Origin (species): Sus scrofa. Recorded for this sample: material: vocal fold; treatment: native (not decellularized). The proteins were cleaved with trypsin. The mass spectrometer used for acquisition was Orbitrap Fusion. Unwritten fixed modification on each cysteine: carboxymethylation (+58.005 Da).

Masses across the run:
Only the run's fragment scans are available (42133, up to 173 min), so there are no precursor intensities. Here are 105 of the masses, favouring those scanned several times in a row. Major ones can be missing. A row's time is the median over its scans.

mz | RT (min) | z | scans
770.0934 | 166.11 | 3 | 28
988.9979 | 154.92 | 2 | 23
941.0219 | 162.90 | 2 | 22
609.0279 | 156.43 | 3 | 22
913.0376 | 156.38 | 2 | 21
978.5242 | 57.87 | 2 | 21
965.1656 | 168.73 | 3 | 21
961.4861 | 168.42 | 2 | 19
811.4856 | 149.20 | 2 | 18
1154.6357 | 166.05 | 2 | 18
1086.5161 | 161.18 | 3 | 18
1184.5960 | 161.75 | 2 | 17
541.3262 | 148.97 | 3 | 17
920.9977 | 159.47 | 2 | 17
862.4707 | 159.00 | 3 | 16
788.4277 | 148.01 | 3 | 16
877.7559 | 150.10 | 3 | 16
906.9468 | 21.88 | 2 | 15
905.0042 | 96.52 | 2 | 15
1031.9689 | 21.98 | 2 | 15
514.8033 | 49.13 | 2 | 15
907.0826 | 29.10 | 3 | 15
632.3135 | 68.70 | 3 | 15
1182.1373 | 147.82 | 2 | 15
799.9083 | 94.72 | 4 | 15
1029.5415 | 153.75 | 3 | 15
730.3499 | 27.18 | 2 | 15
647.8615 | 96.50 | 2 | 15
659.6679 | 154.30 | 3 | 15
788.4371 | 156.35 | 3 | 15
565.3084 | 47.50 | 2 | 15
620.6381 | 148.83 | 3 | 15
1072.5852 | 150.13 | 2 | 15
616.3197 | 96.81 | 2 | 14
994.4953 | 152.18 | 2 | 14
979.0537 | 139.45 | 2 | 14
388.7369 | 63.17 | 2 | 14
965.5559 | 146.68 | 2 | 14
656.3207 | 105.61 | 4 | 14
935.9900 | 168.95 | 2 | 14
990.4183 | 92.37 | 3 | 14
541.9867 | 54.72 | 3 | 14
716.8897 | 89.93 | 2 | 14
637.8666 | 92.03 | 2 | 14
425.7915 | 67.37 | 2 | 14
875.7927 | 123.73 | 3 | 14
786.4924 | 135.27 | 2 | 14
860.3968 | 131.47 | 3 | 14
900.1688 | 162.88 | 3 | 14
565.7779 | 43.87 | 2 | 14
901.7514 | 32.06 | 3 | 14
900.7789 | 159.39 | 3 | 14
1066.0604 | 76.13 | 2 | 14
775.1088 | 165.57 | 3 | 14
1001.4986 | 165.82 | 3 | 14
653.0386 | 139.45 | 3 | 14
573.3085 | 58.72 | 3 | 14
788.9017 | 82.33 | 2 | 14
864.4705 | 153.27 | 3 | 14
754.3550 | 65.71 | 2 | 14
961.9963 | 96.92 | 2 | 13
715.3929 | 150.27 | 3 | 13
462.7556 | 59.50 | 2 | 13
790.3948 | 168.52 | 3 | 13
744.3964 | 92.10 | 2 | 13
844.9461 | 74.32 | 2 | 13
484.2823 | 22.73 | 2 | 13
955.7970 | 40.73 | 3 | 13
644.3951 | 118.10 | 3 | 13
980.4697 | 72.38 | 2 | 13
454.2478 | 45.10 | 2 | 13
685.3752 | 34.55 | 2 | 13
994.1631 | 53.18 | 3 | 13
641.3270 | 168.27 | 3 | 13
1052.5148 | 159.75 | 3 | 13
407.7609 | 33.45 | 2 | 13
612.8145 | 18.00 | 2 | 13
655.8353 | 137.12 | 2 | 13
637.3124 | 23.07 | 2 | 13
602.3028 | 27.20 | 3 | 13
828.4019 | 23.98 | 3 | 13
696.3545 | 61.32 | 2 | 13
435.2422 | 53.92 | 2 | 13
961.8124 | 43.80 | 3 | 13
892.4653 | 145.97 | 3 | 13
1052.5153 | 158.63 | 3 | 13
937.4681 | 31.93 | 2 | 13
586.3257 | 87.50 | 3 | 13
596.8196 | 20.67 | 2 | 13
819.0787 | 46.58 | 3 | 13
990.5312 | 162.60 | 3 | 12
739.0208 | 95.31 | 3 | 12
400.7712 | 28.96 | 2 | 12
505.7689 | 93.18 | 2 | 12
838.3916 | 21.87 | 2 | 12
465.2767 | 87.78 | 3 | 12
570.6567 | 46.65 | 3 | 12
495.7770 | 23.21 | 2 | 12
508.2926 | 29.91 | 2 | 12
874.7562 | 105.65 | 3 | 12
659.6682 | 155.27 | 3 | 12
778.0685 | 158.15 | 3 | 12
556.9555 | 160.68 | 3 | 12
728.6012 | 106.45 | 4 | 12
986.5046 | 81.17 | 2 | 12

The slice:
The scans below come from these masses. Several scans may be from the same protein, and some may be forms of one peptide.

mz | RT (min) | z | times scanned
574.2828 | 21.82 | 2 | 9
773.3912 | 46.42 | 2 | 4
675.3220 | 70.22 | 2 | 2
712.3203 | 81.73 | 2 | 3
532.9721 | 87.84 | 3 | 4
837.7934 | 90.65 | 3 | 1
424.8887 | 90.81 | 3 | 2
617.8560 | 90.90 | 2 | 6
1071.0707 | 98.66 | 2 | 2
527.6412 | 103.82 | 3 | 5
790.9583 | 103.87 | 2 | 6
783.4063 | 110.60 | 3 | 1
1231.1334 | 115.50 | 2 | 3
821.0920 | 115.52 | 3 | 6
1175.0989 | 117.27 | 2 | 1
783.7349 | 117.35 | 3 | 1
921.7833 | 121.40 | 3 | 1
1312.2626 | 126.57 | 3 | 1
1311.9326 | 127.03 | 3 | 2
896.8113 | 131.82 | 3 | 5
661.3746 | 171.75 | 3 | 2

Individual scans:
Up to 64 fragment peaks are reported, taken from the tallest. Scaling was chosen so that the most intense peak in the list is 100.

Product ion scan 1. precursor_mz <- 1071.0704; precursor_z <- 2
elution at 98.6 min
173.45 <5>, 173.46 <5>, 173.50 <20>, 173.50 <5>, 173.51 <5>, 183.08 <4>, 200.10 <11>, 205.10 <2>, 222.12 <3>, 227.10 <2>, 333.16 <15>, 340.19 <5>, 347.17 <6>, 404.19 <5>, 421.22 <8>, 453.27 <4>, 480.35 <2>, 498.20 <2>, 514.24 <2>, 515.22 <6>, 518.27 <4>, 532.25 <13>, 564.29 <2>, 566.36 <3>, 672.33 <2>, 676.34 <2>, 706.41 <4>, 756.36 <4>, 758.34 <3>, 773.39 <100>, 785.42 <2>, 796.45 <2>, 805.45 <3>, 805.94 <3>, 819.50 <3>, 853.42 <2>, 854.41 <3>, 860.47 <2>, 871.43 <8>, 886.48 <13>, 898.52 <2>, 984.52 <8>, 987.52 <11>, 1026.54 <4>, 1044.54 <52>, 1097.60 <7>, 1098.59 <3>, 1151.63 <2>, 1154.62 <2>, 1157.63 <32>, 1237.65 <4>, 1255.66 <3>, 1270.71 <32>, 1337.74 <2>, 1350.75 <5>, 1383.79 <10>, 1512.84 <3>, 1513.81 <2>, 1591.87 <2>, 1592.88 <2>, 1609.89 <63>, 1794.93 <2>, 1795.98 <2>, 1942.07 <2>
Labelled peaks: y5 518.27, y7 676.34, y8 773.39, y9 886.48, y10 987.52, y11 1044.54, y12 1157.63, y13 1270.71, y14 1383.79, y15 1512.84, y16 1609.89, y16++ 805.45, b2 200.10, b3 347.17, b4 404.19, b5 532.25, b8 871.43, b9 984.52, b10 1097.60, b11 1154.62, b12 1255.66, y8-NH3 756.36, y11-H2O 1026.54, y16-H2O 1591.87, y17-H2O++ 860.47, b2-NH3 183.08, b5-H2O 514.24, b5-NH3 515.22, b8-H2O 853.42, b8-NH3 854.41, b12-H2O 1237.65, b13-H2O 1350.75, int FG 205.10, int PE 227.10, int QFG 333.16, int PEI 340.19, int PEIL 453.27, int PEILL 566.36, y16-H2O M+1 1592.88
Proposed peptide: AQFGQPEILLGTIPGTGGTQR
Probability: 0.99
Runners-up: none in contention
Protein: Enoyl-CoA hydratase, mitochondrial (ECHS1, A0A287AA21)

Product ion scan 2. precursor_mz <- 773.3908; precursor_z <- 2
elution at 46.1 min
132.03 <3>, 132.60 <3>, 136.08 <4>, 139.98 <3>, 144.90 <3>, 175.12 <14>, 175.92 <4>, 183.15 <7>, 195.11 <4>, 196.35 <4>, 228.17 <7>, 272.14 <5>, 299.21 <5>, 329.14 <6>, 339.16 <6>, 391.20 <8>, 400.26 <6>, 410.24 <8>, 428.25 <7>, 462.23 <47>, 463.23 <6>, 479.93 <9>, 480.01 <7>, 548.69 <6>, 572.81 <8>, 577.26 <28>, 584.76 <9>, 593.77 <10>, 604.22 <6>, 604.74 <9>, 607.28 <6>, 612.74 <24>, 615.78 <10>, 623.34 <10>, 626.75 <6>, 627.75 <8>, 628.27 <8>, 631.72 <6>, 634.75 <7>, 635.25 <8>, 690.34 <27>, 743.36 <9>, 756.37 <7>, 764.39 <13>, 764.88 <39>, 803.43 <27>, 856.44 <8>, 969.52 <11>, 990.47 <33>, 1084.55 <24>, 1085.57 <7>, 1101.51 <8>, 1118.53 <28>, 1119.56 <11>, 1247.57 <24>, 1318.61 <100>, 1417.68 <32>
Labelled peaks: no ion series assigned
Proposed peptide: unknown

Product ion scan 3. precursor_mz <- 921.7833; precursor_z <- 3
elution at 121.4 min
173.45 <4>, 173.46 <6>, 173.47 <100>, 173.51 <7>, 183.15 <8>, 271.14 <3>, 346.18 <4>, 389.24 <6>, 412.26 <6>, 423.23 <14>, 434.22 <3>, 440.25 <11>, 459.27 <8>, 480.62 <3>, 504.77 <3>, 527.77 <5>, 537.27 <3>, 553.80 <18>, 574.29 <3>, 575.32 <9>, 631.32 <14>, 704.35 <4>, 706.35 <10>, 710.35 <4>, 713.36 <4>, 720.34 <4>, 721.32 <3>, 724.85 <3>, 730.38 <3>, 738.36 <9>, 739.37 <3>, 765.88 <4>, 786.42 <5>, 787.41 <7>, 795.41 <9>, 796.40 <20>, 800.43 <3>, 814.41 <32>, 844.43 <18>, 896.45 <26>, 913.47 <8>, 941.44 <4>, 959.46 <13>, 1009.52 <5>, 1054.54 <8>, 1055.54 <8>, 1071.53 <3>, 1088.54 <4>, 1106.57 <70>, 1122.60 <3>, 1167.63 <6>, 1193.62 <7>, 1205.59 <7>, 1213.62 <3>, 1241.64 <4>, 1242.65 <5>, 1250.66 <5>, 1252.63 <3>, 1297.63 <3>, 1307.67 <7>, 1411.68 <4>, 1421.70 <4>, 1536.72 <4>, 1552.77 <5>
Labelled peaks: y3 346.18, y4 459.27, y5 574.29, y6 631.32, y7 730.38, y8 787.41, y9 844.43, y10 959.46, y12 1205.59, b3 271.14, b9 941.44, b10 1054.54, b10++ 527.77, b11 1167.63, b13 1411.68, b13++ 706.35, y7-NH3 713.36, b10 M+1 1055.54
Proposed peptide: AQALDRDGNLIEDFVFDGGVGDIGNR
Probability: 0.99
Runners-up: none in contention
Protein: L-2-hydroxyglutarate dehydrogenase, mitochondrial (L2HGDH, A0A8D0Y2N7)

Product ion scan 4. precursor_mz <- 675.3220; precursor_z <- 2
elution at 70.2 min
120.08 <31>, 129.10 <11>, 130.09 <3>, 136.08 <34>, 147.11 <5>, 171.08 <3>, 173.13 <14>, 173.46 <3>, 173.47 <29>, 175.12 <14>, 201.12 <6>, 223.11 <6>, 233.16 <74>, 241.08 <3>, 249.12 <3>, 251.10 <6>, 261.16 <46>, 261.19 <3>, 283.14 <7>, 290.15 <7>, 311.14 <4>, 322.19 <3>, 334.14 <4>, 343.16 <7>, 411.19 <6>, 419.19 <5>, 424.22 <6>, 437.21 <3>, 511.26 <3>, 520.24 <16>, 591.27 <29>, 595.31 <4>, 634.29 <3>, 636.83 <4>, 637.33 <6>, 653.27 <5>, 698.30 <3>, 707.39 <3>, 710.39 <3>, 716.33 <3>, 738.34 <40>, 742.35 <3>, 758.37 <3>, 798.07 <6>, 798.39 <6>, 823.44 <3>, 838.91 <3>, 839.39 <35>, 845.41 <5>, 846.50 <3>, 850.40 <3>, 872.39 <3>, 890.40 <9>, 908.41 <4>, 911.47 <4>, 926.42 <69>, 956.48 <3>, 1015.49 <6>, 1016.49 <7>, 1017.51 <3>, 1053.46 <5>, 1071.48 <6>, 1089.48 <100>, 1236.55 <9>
Labelled peaks: y1 175.12, y2 290.15, y3 419.19, y4 520.24, y5 591.27, y6 738.34, y7 839.39, y8 926.42, y9 1089.48, y10 1236.55, b2 261.16, b3 424.22, b4 511.26, y7-H2O++ 411.19, y8-H2O 908.41, y9-H2O 1071.48, a2 233.16, int YS-CO 223.11, int TF 249.12, int YS 251.10, int FY-CO 283.14, int FY 311.14, imm(F) 120.08, imm(Y) 136.08
Proposed peptide: LFYSTFATEDR
Probability: 0.99
Runners-up: none in contention
Protein: Enoyl-CoA hydratase, mitochondrial (ECHS1, A0A287AA21)

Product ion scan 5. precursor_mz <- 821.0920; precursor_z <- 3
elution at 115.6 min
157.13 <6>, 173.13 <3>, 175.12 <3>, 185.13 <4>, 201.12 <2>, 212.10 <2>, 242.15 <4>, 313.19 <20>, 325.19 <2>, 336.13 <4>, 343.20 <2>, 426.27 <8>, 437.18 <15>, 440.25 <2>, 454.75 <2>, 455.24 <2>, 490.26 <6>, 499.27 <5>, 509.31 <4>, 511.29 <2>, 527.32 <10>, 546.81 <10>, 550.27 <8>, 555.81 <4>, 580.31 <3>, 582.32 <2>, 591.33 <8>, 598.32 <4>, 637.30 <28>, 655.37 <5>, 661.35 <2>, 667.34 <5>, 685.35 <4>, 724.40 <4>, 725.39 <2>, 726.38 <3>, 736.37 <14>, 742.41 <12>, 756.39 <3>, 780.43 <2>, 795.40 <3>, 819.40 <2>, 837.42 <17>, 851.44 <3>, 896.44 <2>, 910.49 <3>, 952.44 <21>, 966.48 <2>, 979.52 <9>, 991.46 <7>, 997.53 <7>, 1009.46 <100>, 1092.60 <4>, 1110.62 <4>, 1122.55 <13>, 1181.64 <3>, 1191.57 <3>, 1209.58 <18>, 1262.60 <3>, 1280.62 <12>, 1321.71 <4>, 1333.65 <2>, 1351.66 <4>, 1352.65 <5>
Labelled peaks: y1 175.12, y2 336.13, y3 437.18, y4 550.27, y5 637.30, y6 736.37, y7 837.42, y8 952.44, y9 1009.46, y10 1122.55, y11 1209.58, y12 1280.62, y13 1351.66, b2 185.13, b3 313.19, b4 426.27, b5 527.32, b7 742.41, b9 910.49, b10 997.53, b11 1110.62, y9-H2O 991.46, y11-H2O 1191.57, y12-H2O 1262.60, y13-H2O 1333.65, b5-H2O 509.31, b7-H2O 724.40, b10-H2O 979.52, b11-H2O 1092.60, b14-H2O 1321.71, a2 157.13, int SL-CO 173.13, int SL 201.12, int IQ 242.15, int QLT-H2O 325.19, int QLT 343.20, int PASLA 440.25, int PASLAA 511.29
Proposed peptide: AIQLTQSPASLAASLGDTVSITCR
Probability: 0.99
Runners-up: none in contention
Protein: Ig-like domain-containing protein (A0A8D1WUM5)

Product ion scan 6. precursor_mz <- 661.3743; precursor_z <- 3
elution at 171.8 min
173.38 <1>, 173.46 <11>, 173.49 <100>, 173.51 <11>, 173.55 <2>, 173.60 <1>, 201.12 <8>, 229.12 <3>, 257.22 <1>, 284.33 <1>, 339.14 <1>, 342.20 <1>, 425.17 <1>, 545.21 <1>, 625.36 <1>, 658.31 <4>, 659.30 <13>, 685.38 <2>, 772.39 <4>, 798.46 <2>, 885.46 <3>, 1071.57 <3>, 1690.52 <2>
Labelled peaks: y6 659.30, y7 772.39, y8 885.46, y10 1071.57, b2 229.12, b3 342.20, b6 685.38, b7 798.46, y5-NH3 545.21, a2 201.12
Proposed peptide: DIITEILISVLLPNEN[Deamidated]GK
Probability: 0.75
Runners-up: DIITEILISVLLPN[Deamidated]ENGK (0.15)
The fragments leave the site open.
Protein: BPI fold containing family B member 1 (BPIFB1, A0A8D1KXC5)

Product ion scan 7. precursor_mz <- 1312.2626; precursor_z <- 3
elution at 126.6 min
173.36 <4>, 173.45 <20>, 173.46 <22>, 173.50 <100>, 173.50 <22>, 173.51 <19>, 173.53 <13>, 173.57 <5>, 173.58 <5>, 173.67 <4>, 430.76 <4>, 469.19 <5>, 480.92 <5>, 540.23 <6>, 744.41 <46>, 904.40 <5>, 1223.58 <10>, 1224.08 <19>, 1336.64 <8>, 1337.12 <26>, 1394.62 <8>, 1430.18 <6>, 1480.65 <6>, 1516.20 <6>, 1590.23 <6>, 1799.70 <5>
Labelled peaks: y6 744.41, y20++ 1224.08, y22++ 1337.12, y23++ 1394.62, y25++ 1480.65, y26++ 1516.20, b8 904.40, b4-H2O 469.19, b5-H2O 540.23
Proposed peptide: EIEDAAQFATADPEPPLEELGYHIYCN[Deamidated]DPPFEVR
Probability: 0.45
Runners-up: none in contention
Protein: Pyruvate dehydrogenase E1 component subunit alpha, somatic form, mitochondrial (PDHA1, P29804), if the peptide is right

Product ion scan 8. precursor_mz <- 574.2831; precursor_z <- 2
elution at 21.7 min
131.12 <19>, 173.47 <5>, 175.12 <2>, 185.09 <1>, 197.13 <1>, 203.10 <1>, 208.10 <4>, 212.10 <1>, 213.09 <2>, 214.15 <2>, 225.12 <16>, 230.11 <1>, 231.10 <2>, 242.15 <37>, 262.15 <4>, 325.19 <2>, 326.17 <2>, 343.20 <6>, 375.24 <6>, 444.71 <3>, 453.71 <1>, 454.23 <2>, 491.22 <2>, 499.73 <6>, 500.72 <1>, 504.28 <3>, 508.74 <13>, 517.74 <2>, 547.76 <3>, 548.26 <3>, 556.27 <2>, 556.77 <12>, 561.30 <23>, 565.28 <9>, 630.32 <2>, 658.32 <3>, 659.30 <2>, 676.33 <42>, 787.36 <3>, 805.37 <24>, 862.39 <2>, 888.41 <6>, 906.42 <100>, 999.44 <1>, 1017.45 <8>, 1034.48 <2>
Labelled peaks: no ion series assigned
Proposed peptide: unidentified

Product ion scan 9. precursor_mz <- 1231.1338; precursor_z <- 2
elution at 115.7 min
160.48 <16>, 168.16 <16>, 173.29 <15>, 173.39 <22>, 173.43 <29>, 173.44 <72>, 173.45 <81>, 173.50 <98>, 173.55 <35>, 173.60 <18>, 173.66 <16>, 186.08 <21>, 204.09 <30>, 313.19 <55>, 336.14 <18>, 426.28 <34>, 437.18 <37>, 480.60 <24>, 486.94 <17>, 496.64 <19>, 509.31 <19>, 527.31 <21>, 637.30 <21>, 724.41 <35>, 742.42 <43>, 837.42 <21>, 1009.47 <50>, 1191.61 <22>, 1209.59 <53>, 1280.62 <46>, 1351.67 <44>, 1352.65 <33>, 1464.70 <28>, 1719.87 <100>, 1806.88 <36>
The same neutral mass as scan 5, at another charge and at about the same time. The peaks in common include scan 5's y2, y3, y5, y7, y9, y11, y12 and y13.
Labelled peaks: y2 336.14, y3 437.18, y5 637.30, y7 837.42, y9 1009.47, y11 1209.59, y12 1280.62, y13 1351.67, y17 1719.87, y18 1806.88, b3 313.19, b4 426.28, b5 527.31, b7 742.42, b5-H2O 509.31, b7-H2O 724.41
Proposed peptide: AIQLTQSPASLAASLGDTVSITCR
Probability: 0.99
Runners-up: none in contention
Protein: Ig-like domain-containing protein (A0A8D1WUM5)

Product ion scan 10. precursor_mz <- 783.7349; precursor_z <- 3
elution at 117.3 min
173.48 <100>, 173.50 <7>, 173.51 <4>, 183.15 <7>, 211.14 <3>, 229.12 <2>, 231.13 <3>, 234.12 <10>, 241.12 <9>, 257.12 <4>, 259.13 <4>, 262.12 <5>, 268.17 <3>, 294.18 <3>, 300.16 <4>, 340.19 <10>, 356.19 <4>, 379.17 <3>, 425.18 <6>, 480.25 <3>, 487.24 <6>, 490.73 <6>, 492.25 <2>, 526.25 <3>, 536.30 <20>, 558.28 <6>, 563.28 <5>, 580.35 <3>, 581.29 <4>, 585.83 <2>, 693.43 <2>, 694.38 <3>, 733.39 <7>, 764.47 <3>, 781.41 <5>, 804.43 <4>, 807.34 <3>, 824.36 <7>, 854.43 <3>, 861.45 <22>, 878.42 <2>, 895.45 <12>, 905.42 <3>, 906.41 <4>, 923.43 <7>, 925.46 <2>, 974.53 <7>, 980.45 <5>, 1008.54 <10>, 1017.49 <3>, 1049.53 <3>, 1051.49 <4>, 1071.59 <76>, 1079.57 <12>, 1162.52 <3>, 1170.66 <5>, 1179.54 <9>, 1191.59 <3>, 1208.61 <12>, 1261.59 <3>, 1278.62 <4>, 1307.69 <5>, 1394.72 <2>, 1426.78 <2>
Labelled peaks: y3 379.17, y4 492.25, y5 563.28, y7 733.39, y8 804.43, y9 861.45, y10 974.53, y11 1071.59, y11++ 536.30, y12 1170.66, y12++ 585.83, y15 1426.78, b2 262.12, b3 425.18, b8 824.36, b9 923.43, b10 980.45, b11 1051.49, b12 1179.54, b13 1278.62, b8-NH3 807.34, b9-H2O 905.42, b9-NH3 906.41, b12-NH3 1162.52, b13-NH3 1261.59, a2 234.12, int PL-CO 183.15, int PL 211.14, int GAQ 257.12, int PLG 268.17, int VGAQ 356.19
Proposed peptide: NFYGGN[Deamidated]GIVGAQVPLGAGIALACK
Probability: 0.95
Runners-up: none in contention
Protein: Pyruvate dehydrogenase E1 component subunit alpha, somatic form, mitochondrial (PDHA1, P29804)

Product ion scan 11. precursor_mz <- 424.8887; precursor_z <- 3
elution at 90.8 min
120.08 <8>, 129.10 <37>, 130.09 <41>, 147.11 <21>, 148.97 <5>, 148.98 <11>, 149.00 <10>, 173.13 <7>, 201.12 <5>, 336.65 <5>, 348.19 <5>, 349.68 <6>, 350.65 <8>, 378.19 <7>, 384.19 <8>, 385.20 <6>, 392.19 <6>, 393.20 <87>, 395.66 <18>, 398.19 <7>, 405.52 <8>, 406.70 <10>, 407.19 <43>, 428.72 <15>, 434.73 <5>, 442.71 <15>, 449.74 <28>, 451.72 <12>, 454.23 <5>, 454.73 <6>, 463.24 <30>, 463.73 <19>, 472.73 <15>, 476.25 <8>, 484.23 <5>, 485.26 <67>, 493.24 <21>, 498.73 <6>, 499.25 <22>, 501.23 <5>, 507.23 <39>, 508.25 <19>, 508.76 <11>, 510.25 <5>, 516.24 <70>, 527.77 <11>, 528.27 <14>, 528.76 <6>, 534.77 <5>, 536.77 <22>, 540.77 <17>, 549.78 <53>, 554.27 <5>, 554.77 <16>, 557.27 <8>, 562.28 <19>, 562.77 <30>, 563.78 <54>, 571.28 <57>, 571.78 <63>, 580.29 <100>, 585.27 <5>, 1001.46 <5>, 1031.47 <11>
Labelled peaks: y1 147.11, y7++ 406.70, y8++ 463.24, y9++ 536.77, y10++ 580.29, b2 201.12, b3 348.19, y1-H2O 129.10, y1-NH3 130.09, y7-NH3++ 398.19, y8-H2O++ 454.23, y8-NH3++ 454.73, y9-H2O++ 527.77, y9-NH3++ 528.27, y10-H2O++ 571.28, y10-NH3++ 571.78, a2 173.13, imm(F) 120.08
Proposed peptide: LSFLLNSIAEK + a calcium ion in place of two protons (+37.947 Da) (site open)
Probability: 0.90
Runners-up: none in contention
Protein: BPI fold containing family B member 1 (BPIFB1, A0A8D1KXC5)

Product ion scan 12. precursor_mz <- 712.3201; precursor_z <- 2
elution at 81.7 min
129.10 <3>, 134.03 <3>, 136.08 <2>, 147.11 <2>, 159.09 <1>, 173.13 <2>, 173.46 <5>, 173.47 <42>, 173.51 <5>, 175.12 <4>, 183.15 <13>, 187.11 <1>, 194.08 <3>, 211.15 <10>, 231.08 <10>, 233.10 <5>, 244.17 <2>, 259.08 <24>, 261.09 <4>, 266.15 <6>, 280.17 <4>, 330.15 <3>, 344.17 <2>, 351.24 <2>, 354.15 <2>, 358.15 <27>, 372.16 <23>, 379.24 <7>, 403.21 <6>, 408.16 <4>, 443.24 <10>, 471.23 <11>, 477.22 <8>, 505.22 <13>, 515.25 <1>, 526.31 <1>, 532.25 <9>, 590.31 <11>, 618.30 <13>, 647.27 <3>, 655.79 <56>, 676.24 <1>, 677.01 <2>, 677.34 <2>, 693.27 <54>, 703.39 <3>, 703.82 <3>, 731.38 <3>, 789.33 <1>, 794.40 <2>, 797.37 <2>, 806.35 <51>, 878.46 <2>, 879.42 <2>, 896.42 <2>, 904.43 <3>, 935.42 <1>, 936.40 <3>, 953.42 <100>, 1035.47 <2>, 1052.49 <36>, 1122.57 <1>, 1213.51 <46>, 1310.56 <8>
Labelled peaks: y1 175.12, y3 403.21, y4 532.25, y5 693.27, y6 806.35, y7 953.42, y7++ 477.22, y8 1052.49, y9 1213.51, y10 1310.56, y10++ 655.79, b2 211.15, b3 372.16, b4 471.23, b5 618.30, b6 731.38, y5-NH3 676.24, y6-NH3 789.33, y7-H2O 935.42, y7-NH3 936.40, y8-NH3 1035.47, y10-NH3++ 647.27, b3-H2O 354.15, a2 183.15, a3 344.17, a4 443.24, a5 590.31, a6 703.39, parent-NH3++ 703.82, int PC-CO 231.08, int CV-CO 233.10, int PC 259.08, int CV 261.09, int PCV 358.15, int CVF 408.16, int PCVF 505.22
Proposed peptide: LPCVFICENNR
Probability: 0.99
Runners-up: none in contention
Protein: Pyruvate dehydrogenase E1 component subunit alpha, somatic form, mitochondrial (PDHA1, P29804)

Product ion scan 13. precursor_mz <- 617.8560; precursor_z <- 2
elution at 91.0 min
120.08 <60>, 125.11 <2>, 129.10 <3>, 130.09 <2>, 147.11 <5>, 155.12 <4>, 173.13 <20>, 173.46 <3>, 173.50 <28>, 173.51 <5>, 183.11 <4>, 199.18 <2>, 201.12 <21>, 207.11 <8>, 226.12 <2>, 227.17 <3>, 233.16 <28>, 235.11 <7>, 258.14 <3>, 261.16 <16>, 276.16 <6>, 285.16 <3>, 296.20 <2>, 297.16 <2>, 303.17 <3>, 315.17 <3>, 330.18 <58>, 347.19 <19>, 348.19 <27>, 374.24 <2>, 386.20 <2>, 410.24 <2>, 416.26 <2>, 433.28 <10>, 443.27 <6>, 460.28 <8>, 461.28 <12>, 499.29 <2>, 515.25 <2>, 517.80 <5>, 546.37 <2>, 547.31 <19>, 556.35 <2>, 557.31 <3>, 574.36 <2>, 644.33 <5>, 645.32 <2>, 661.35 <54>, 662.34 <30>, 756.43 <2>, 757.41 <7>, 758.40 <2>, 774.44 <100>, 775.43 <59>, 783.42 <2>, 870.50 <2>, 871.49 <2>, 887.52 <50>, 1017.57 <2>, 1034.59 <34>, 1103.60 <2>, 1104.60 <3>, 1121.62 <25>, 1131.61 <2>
Against scan 11, the neutral mass is about 37.95 Da lighter. Shared peaks include scan 11's b2, b3 and y1. Shifted by that mass, divided by the ion's charge: that scan's y9++ to 517.80.
Labelled peaks: y1 147.11, y2 276.16, y3 347.19, y4 460.28, y5 547.31, y6 661.35, y7 774.44, y8 887.52, y9 1034.59, y9++ 517.80, y10 1121.62, b2 201.12, b3 348.19, b4 461.28, b5 574.36, b7 775.43, y1-H2O 129.10, y1-NH3 130.09, y2-H2O 258.14, y6-NH3 644.33, y7-H2O 756.43, y9-NH3 1017.57, y10-H2O 1103.60, y10-NH3 1104.60, b2-H2O 183.11, b3-H2O 330.18, b4-H2O 443.27, b5-H2O 556.35, b7-NH3 758.40, b8-NH3 871.49, a2 173.13, a4 433.28, a5 546.37, int LL-CO 199.18, int SF-CO 207.11, int LL 227.17, int FL-CO 233.16, int SF 235.11, int FL 261.16, int LNS-H2O 297.16, int LNS 315.17, int FLL 374.24, int NSIA 386.20, imm(F) 120.08
Proposed peptide: LSFLLNSIAEK
Probability: 0.99
Runners-up: none in contention
Protein: BPI fold containing family B member 1 (BPIFB1, A0A8D1KXC5)

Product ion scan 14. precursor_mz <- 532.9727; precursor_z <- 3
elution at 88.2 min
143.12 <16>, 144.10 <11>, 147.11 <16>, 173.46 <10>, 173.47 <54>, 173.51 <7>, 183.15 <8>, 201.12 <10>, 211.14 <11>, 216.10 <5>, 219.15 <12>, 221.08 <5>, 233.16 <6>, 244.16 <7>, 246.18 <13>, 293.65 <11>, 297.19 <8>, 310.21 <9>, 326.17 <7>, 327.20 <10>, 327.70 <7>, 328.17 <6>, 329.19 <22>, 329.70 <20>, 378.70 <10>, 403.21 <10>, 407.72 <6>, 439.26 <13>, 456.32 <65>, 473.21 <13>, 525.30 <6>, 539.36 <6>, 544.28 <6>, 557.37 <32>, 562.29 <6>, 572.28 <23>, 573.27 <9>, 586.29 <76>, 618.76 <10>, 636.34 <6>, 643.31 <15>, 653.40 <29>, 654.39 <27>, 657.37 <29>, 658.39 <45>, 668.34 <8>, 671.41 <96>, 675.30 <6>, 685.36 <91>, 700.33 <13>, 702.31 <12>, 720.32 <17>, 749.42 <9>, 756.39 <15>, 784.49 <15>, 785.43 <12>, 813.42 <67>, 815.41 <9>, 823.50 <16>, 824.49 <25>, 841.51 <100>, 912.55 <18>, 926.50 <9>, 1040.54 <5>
Labelled peaks: y1 147.11, y2 246.18, y4 456.32, y5 557.37, y6 671.41, y7 784.49, y8 841.51, y9 912.55, b2 211.14, b4 439.26, b5 586.29, b6 685.36, b7 756.39, b8 813.42, b9 926.50, b10 1040.54, y5-H2O 539.36, y6-H2O 653.40, y6-H2O++ 327.20, y8-H2O 823.50, y8-NH3 824.49, b8-CH4SO 749.42, a2 183.15, a6 657.37, int NT 216.10, int PLV 310.21, int PLD 326.17, int PLDM[Oxidation] 473.21, int PLDM[Oxidation]V 572.28, int PLDM[Oxidation]VA 643.31
Proposed peptide: IPLDM[Oxidation]VAGLNTPLVK
Probability: 0.98
Runners-up: none in contention
Protein: BPI fold containing family B member 1 (BPIFB1, A0A8D1KXC5)

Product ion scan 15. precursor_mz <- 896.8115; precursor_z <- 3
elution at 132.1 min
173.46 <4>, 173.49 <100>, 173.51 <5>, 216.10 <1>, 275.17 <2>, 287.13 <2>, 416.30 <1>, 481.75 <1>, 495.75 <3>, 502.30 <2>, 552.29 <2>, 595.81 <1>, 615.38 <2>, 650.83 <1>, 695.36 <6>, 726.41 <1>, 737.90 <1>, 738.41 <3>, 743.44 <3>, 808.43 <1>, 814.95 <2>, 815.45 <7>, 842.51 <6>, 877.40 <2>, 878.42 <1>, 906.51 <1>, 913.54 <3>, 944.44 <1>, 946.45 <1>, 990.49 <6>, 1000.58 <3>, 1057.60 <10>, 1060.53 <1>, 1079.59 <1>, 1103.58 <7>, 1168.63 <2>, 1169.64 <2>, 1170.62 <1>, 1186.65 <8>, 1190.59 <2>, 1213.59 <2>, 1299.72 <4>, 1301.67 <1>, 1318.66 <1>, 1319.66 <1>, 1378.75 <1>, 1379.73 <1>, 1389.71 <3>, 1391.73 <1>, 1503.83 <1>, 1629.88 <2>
Labelled peaks: y3 275.17, y5 502.30, y6 615.38, y7 743.44, y8 842.51, y9 913.54, y10 1000.58, y11 1057.60, y12 1186.65, y13 1299.72, y18++ 906.51, b7 877.40, b8 990.49, b8++ 495.75, b9 1103.58, b9++ 552.29, b10 1190.59, b10++ 595.81, b11 1318.66, b12 1389.71, b12++ 695.36, y7-NH3 726.41, y12-H2O 1168.63, b11-H2O++ 650.83, int GSA 216.10, int SQA 287.13, y12-H2O M+1 1169.64, b11 M+1 1319.66
Proposed peptide: SDRLEFELLSQAIEGSAVQLNLGAK
Probability: 0.99
Runners-up: none in contention
Protein: BPI fold containing family B member 1 (BPIFB1, A0A8D1KXC5)

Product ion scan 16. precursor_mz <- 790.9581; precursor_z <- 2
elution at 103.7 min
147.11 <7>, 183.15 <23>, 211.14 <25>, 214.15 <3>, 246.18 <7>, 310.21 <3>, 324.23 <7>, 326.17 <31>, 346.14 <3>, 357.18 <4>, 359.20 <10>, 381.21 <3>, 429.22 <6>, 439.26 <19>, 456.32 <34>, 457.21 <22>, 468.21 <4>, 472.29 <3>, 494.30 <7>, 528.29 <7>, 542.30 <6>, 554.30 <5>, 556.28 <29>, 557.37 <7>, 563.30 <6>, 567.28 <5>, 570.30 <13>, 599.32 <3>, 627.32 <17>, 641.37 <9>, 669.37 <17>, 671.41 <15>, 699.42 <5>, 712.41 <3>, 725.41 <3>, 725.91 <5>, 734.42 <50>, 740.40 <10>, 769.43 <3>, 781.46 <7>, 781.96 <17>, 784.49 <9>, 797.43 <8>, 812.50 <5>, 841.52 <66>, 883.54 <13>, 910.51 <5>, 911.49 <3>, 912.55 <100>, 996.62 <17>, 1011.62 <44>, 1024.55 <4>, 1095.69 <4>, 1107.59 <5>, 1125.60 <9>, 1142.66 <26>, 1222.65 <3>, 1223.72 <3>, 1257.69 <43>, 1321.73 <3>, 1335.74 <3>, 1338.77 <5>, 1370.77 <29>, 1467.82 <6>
Against scan 14, the neutral mass is about 15.99 Da lighter. Recurring here: scan 14's y1, y2, y4, y5, y6, y7, y8 and y9. Moved by the same mass: scan 14's b5 to 570.30, b6 to 669.37, b7 to 740.40, b8 to 797.43, b9 to 910.51.
Labelled peaks: y1 147.11, y2 246.18, y4 456.32, y5 557.37, y6 671.41, y7 784.49, y8 841.52, y9 912.55, y10 1011.62, y11 1142.66, y12 1257.69, y13 1370.77, y14 1467.82, y14++ 734.42, b2 211.14, b3 324.23, b4 439.26, b5 570.30, b6 669.37, b7 740.40, b8 797.43, b9 910.51, b10 1024.55, b11 1125.60, b12 1222.65, b13 1335.74, y14-H2O++ 725.41, y14-NH3++ 725.91, b11-H2O 1107.59, a2 183.15, a5 542.30, a6 641.37, a7 712.41, a8 769.43, parent-H2O++ 781.96, int PLV 310.21, int PLD 326.17, int DMV 346.14, int PLDM 457.21, int PLDMV 556.28, int PLDMVA 627.32
Proposed peptide: IPLDMVAGLNTPLVK
Probability: 0.99
Runners-up: none in contention
Protein: BPI fold containing family B member 1 (BPIFB1, A0A8D1KXC5)

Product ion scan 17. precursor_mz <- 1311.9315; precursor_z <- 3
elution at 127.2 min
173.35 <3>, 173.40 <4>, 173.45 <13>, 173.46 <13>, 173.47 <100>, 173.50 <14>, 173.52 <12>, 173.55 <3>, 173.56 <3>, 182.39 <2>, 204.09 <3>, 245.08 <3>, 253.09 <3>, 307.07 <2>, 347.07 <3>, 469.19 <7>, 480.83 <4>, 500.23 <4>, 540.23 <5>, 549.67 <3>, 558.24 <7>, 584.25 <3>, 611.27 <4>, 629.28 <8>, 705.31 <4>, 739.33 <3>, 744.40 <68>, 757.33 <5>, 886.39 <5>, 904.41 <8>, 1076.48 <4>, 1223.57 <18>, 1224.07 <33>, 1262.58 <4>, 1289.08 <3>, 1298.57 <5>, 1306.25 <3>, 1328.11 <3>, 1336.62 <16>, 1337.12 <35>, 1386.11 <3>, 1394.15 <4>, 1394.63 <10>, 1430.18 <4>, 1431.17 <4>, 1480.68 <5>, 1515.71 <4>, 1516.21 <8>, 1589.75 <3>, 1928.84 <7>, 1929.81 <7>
Labelled peaks: y6 744.40, y20++ 1223.57, y22++ 1336.62, y23++ 1394.15, y26++ 1515.71, b5 558.24, b6 629.28, b7 757.33, b8 904.41, b10 1076.48, b23++ 1262.58, y22-NH3++ 1328.11, b4-H2O 469.19, b5-H2O 540.23, b6-H2O 611.27, b7-H2O 739.33, b8-H2O 886.39, parent-NH3+++ 1306.25, y20++ M+1 1224.07, y22++ M+1 1337.12, y26++ M+1 1516.21
Proposed peptide: EIEDAAQFATADPEPPLEELGYHIYCNDPPFEVR
Probability: 0.90
Runners-up: none in contention
Protein: Pyruvate dehydrogenase E1 component subunit alpha, somatic form, mitochondrial (PDHA1, P29804)

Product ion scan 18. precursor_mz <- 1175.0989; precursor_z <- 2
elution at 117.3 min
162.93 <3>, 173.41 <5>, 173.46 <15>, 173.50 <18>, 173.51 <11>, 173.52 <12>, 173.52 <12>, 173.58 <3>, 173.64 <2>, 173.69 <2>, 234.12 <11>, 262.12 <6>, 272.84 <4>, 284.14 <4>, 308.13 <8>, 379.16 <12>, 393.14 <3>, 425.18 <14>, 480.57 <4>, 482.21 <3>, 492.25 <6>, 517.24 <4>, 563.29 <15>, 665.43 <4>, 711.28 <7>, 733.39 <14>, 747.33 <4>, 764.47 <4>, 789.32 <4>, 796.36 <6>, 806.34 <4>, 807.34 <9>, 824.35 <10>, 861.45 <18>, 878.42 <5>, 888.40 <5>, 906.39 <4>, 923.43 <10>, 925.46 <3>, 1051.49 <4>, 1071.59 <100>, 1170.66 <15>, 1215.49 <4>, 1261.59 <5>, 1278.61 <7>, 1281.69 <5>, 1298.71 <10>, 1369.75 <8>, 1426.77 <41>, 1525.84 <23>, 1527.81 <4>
Same neutral mass as scan 10, at another charge and at about the same time. The peaks in common include scan 10's y3, y4, y5, y7, y9, y11, y12 and y15.
Labelled peaks: y2 308.13, y3 379.16, y4 492.25, y5 563.29, y7 733.39, y9 861.45, y11 1071.59, y12 1170.66, y13 1298.71, y14 1369.75, y15 1426.77, y16 1525.84, b2 262.12, b3 425.18, b4 482.21, b7 711.28, b8 824.35, b9 923.43, b11 1051.49, b13 1278.61, y13-NH3 1281.69, b8-H2O 806.34, b8-NH3 807.34, b9-NH3 906.39, b13-NH3 1261.59, a2 234.12, a8 796.36, int YGGN[Deamidated] 393.14
Proposed peptide: NFYGGN[Deamidated]GIVGAQVPLGAGIALACK
Probability: 0.95
Runners-up: none in contention
Protein: Pyruvate dehydrogenase E1 component subunit alpha, somatic form, mitochondrial (PDHA1, P29804)

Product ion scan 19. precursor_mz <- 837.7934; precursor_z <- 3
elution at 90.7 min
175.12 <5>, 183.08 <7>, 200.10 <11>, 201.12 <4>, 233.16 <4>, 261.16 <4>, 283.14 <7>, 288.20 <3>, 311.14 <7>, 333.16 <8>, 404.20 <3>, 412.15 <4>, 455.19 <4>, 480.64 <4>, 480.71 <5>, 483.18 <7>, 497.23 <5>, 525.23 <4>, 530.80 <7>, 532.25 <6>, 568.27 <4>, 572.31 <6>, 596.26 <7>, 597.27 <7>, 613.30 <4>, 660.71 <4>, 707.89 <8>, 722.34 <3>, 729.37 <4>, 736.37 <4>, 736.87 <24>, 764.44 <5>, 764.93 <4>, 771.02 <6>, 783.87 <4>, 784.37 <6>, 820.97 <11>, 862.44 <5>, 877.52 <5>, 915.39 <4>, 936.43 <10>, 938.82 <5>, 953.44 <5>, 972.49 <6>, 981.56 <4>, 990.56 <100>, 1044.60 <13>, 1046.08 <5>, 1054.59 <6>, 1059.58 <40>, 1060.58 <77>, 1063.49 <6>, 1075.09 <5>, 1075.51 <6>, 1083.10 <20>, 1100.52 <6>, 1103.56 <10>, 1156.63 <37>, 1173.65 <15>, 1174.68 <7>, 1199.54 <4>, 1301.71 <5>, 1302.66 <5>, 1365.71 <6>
Against scan 1, the neutral mass is about 370.23 Da heavier. Shared peaks include that scan's b2, b4 and b5. Shifted by that mass, divided by the ion's charge: that scan's y16++ to 990.56 (y19++ here).
Labelled peaks: y1 175.12, y11++ 572.31, y14++ 707.89, y15++ 764.44, y16++ 820.97, y17++ 877.52, y19++ 990.56, y20++ 1054.59, y21++ 1083.10, y22++ 1156.63, b2 200.10, b4 404.20, b5 532.25, y19-H2O++ 981.56, y20-NH3++ 1046.08, b2-NH3 183.08, int QFG 333.16
Proposed peptide: AQFGQPEILLGTIPGTGGTQRLTR
Probability: 0.90
Runners-up: none in contention
Protein: Enoyl-CoA hydratase, mitochondrial (ECHS1, A0A287AA21)

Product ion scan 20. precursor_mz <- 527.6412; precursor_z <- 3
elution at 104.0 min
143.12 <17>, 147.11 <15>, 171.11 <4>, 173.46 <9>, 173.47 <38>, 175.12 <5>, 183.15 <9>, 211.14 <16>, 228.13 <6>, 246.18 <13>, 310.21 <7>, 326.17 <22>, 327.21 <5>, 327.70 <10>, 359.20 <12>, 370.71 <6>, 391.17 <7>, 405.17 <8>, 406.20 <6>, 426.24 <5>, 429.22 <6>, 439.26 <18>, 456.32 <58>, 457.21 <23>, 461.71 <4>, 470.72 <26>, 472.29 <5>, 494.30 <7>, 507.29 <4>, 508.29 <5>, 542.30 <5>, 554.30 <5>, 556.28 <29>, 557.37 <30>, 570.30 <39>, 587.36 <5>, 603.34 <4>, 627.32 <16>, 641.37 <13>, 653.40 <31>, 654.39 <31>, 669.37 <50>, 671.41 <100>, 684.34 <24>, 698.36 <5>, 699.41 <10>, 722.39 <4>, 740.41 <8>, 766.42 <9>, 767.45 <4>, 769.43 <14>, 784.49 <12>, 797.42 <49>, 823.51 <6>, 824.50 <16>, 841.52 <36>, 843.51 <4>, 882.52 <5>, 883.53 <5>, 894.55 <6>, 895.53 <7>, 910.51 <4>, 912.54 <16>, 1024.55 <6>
Same neutral mass as scan 16, at another charge and at about the same time. Shared peaks include that scan's y1, y2, y4, y5, y6, y7, y8 and y9.
Labelled peaks: y1 147.11, y2 246.18, y4 456.32, y5 557.37, y6 671.41, y7 784.49, y8 841.52, y9 912.54, b2 211.14, b4 439.26, b5 570.30, b6 669.37, b7 740.41, b8 797.42, b9 910.51, b10 1024.55, y6-H2O 653.40, y6-H2O++ 327.21, y6-NH3++ 327.70, y8-H2O 823.51, y8-NH3 824.50, y9-H2O 894.55, y9-NH3 895.53, b7-H2O 722.39, a2 183.15, a5 542.30, a6 641.37, a8 769.43, a9 882.52, int VA-CO 143.12, int VA 171.11, int LN 228.13, int PLV 310.21, int PLD 326.17, int LNTP 426.24, int PLDM 457.21, int PLDMV 556.28, int PLDMVA 627.32
Proposed peptide: IPLDMVAGLNTPLVK
Probability: 0.98
Runners-up: none in contention
Protein: BPI fold containing family B member 1 (BPIFB1, A0A8D1KXC5)

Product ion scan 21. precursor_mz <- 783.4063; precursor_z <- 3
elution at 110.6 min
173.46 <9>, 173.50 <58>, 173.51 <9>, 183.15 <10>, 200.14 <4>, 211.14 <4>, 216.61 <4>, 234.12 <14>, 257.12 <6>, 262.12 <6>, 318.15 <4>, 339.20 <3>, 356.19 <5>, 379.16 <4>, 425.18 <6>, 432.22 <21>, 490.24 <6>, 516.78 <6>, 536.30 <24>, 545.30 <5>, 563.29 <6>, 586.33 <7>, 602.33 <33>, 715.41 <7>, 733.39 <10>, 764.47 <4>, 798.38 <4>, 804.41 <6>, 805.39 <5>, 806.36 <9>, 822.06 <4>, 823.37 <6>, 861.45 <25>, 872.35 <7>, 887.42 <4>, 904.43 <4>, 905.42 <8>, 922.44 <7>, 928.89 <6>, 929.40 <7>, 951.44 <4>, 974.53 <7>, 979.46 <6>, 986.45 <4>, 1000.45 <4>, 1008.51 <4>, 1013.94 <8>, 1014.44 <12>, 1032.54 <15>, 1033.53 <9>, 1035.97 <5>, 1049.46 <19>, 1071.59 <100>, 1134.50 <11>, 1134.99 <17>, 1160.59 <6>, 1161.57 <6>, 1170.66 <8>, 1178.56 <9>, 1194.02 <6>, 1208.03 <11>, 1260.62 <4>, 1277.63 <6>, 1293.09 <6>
Against scan 10, the neutral mass is about 0.99 Da lighter. Shared peaks include that scan's y3, y5, y7, y9, y10, y11, y11++ and y12. Shifted by that mass: scan 10's b8 to 823.37, b9 to 922.44, b10 to 979.46, b12 to 1178.56, b13 to 1277.63.
Labelled peaks: y3 379.16, y5 563.29, y7 733.39, y9 861.45, y10 974.53, y11 1071.59, y11++ 536.30, y12 1170.66, b2 262.12, b3 425.18, b8 823.37, b9 922.44, b10 979.46, b12 1178.56, b13 1277.63, b8-NH3 806.36, b9-H2O 904.43, b9-NH3 905.42, b13-NH3 1260.62, a2 234.12, int PL-CO 183.15, int PL 211.14, int GAQ 257.12, int PLGA 339.20, int VGAQ 356.19
Proposed peptide: NFYGGNGIVGAQVPLGAGIALACK
Probability: 0.99
Runners-up: none in contention
Protein: Pyruvate dehydrogenase E1 component subunit alpha, somatic form, mitochondrial (PDHA1, P29804)

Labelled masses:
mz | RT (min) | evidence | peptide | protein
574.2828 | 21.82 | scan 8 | no label | -
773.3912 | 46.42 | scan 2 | no label | -
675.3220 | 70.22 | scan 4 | LFYSTFATEDR | ECHS1
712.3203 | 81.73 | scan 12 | LPCVFICENNR | PDHA1
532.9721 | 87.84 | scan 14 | IPLDM[Oxidation]VAGLNTPLVK | BPIFB1
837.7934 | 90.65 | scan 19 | AQFGQPEILLGTIPGTGGTQRLTR | ECHS1
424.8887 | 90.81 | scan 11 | LSFLLNSIAEK + a calcium ion in place of two protons (+37.947 Da) (site open) | BPIFB1
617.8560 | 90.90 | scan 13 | LSFLLNSIAEK | BPIFB1
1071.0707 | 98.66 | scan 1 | AQFGQPEILLGTIPGTGGTQR | ECHS1
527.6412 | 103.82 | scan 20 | IPLDMVAGLNTPLVK | BPIFB1
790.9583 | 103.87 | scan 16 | IPLDMVAGLNTPLVK | BPIFB1
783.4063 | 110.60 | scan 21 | NFYGGNGIVGAQVPLGAGIALACK | PDHA1
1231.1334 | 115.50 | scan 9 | AIQLTQSPASLAASLGDTVSITCR | Ig-like domain-containing protein (A0A8D1WUM5)
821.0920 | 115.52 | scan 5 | AIQLTQSPASLAASLGDTVSITCR | Ig-like domain-containing protein (A0A8D1WUM5)
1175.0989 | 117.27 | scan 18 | NFYGGN[Deamidated]GIVGAQVPLGAGIALACK | PDHA1
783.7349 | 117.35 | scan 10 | NFYGGN[Deamidated]GIVGAQVPLGAGIALACK | PDHA1
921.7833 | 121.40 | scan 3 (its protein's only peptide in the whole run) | AQALDRDGNLIEDFVFDGGVGDIGNR | L2HGDH (rests on one peptide)
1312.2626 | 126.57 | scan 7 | EIEDAAQFATADPEPPLEELGYHIYCN[Deamidated]DPPFEVR (only a guess) | PDHA1, if the peptide is right
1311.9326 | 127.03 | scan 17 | EIEDAAQFATADPEPPLEELGYHIYCNDPPFEVR | PDHA1
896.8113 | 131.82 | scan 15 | SDRLEFELLSQAIEGSAVQLNLGAK | BPIFB1
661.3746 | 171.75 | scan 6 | DIITEILISVLLPNEN[Deamidated]GK (site uncertain) | BPIFB1

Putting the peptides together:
- Scans 1, 4 and 19: 3 peptides of Enoyl-CoA hydratase, mitochondrial (ECHS1, A0A287AA21). These scans cover residues 196-219 and 300-310 of its 328 residues.
- Scans 6, 11, 13, 14, 15, 16 and 20: 4 peptides of BPI fold containing family B member 1 (BPIFB1, A0A8D1KXC5). These scans cover residues 109-123, 170-180, 224-248 and 421-438 of its 472 residues.
- Scans 10, 12, 17, 18 and 21: 3 peptides of Pyruvate dehydrogenase E1 component subunit alpha, somatic form, mitochondrial (PDHA1, P29804). These scans cover residues 158-181, 215-225 and 344-377 of its 389 residues. Scan 7 may belong here too.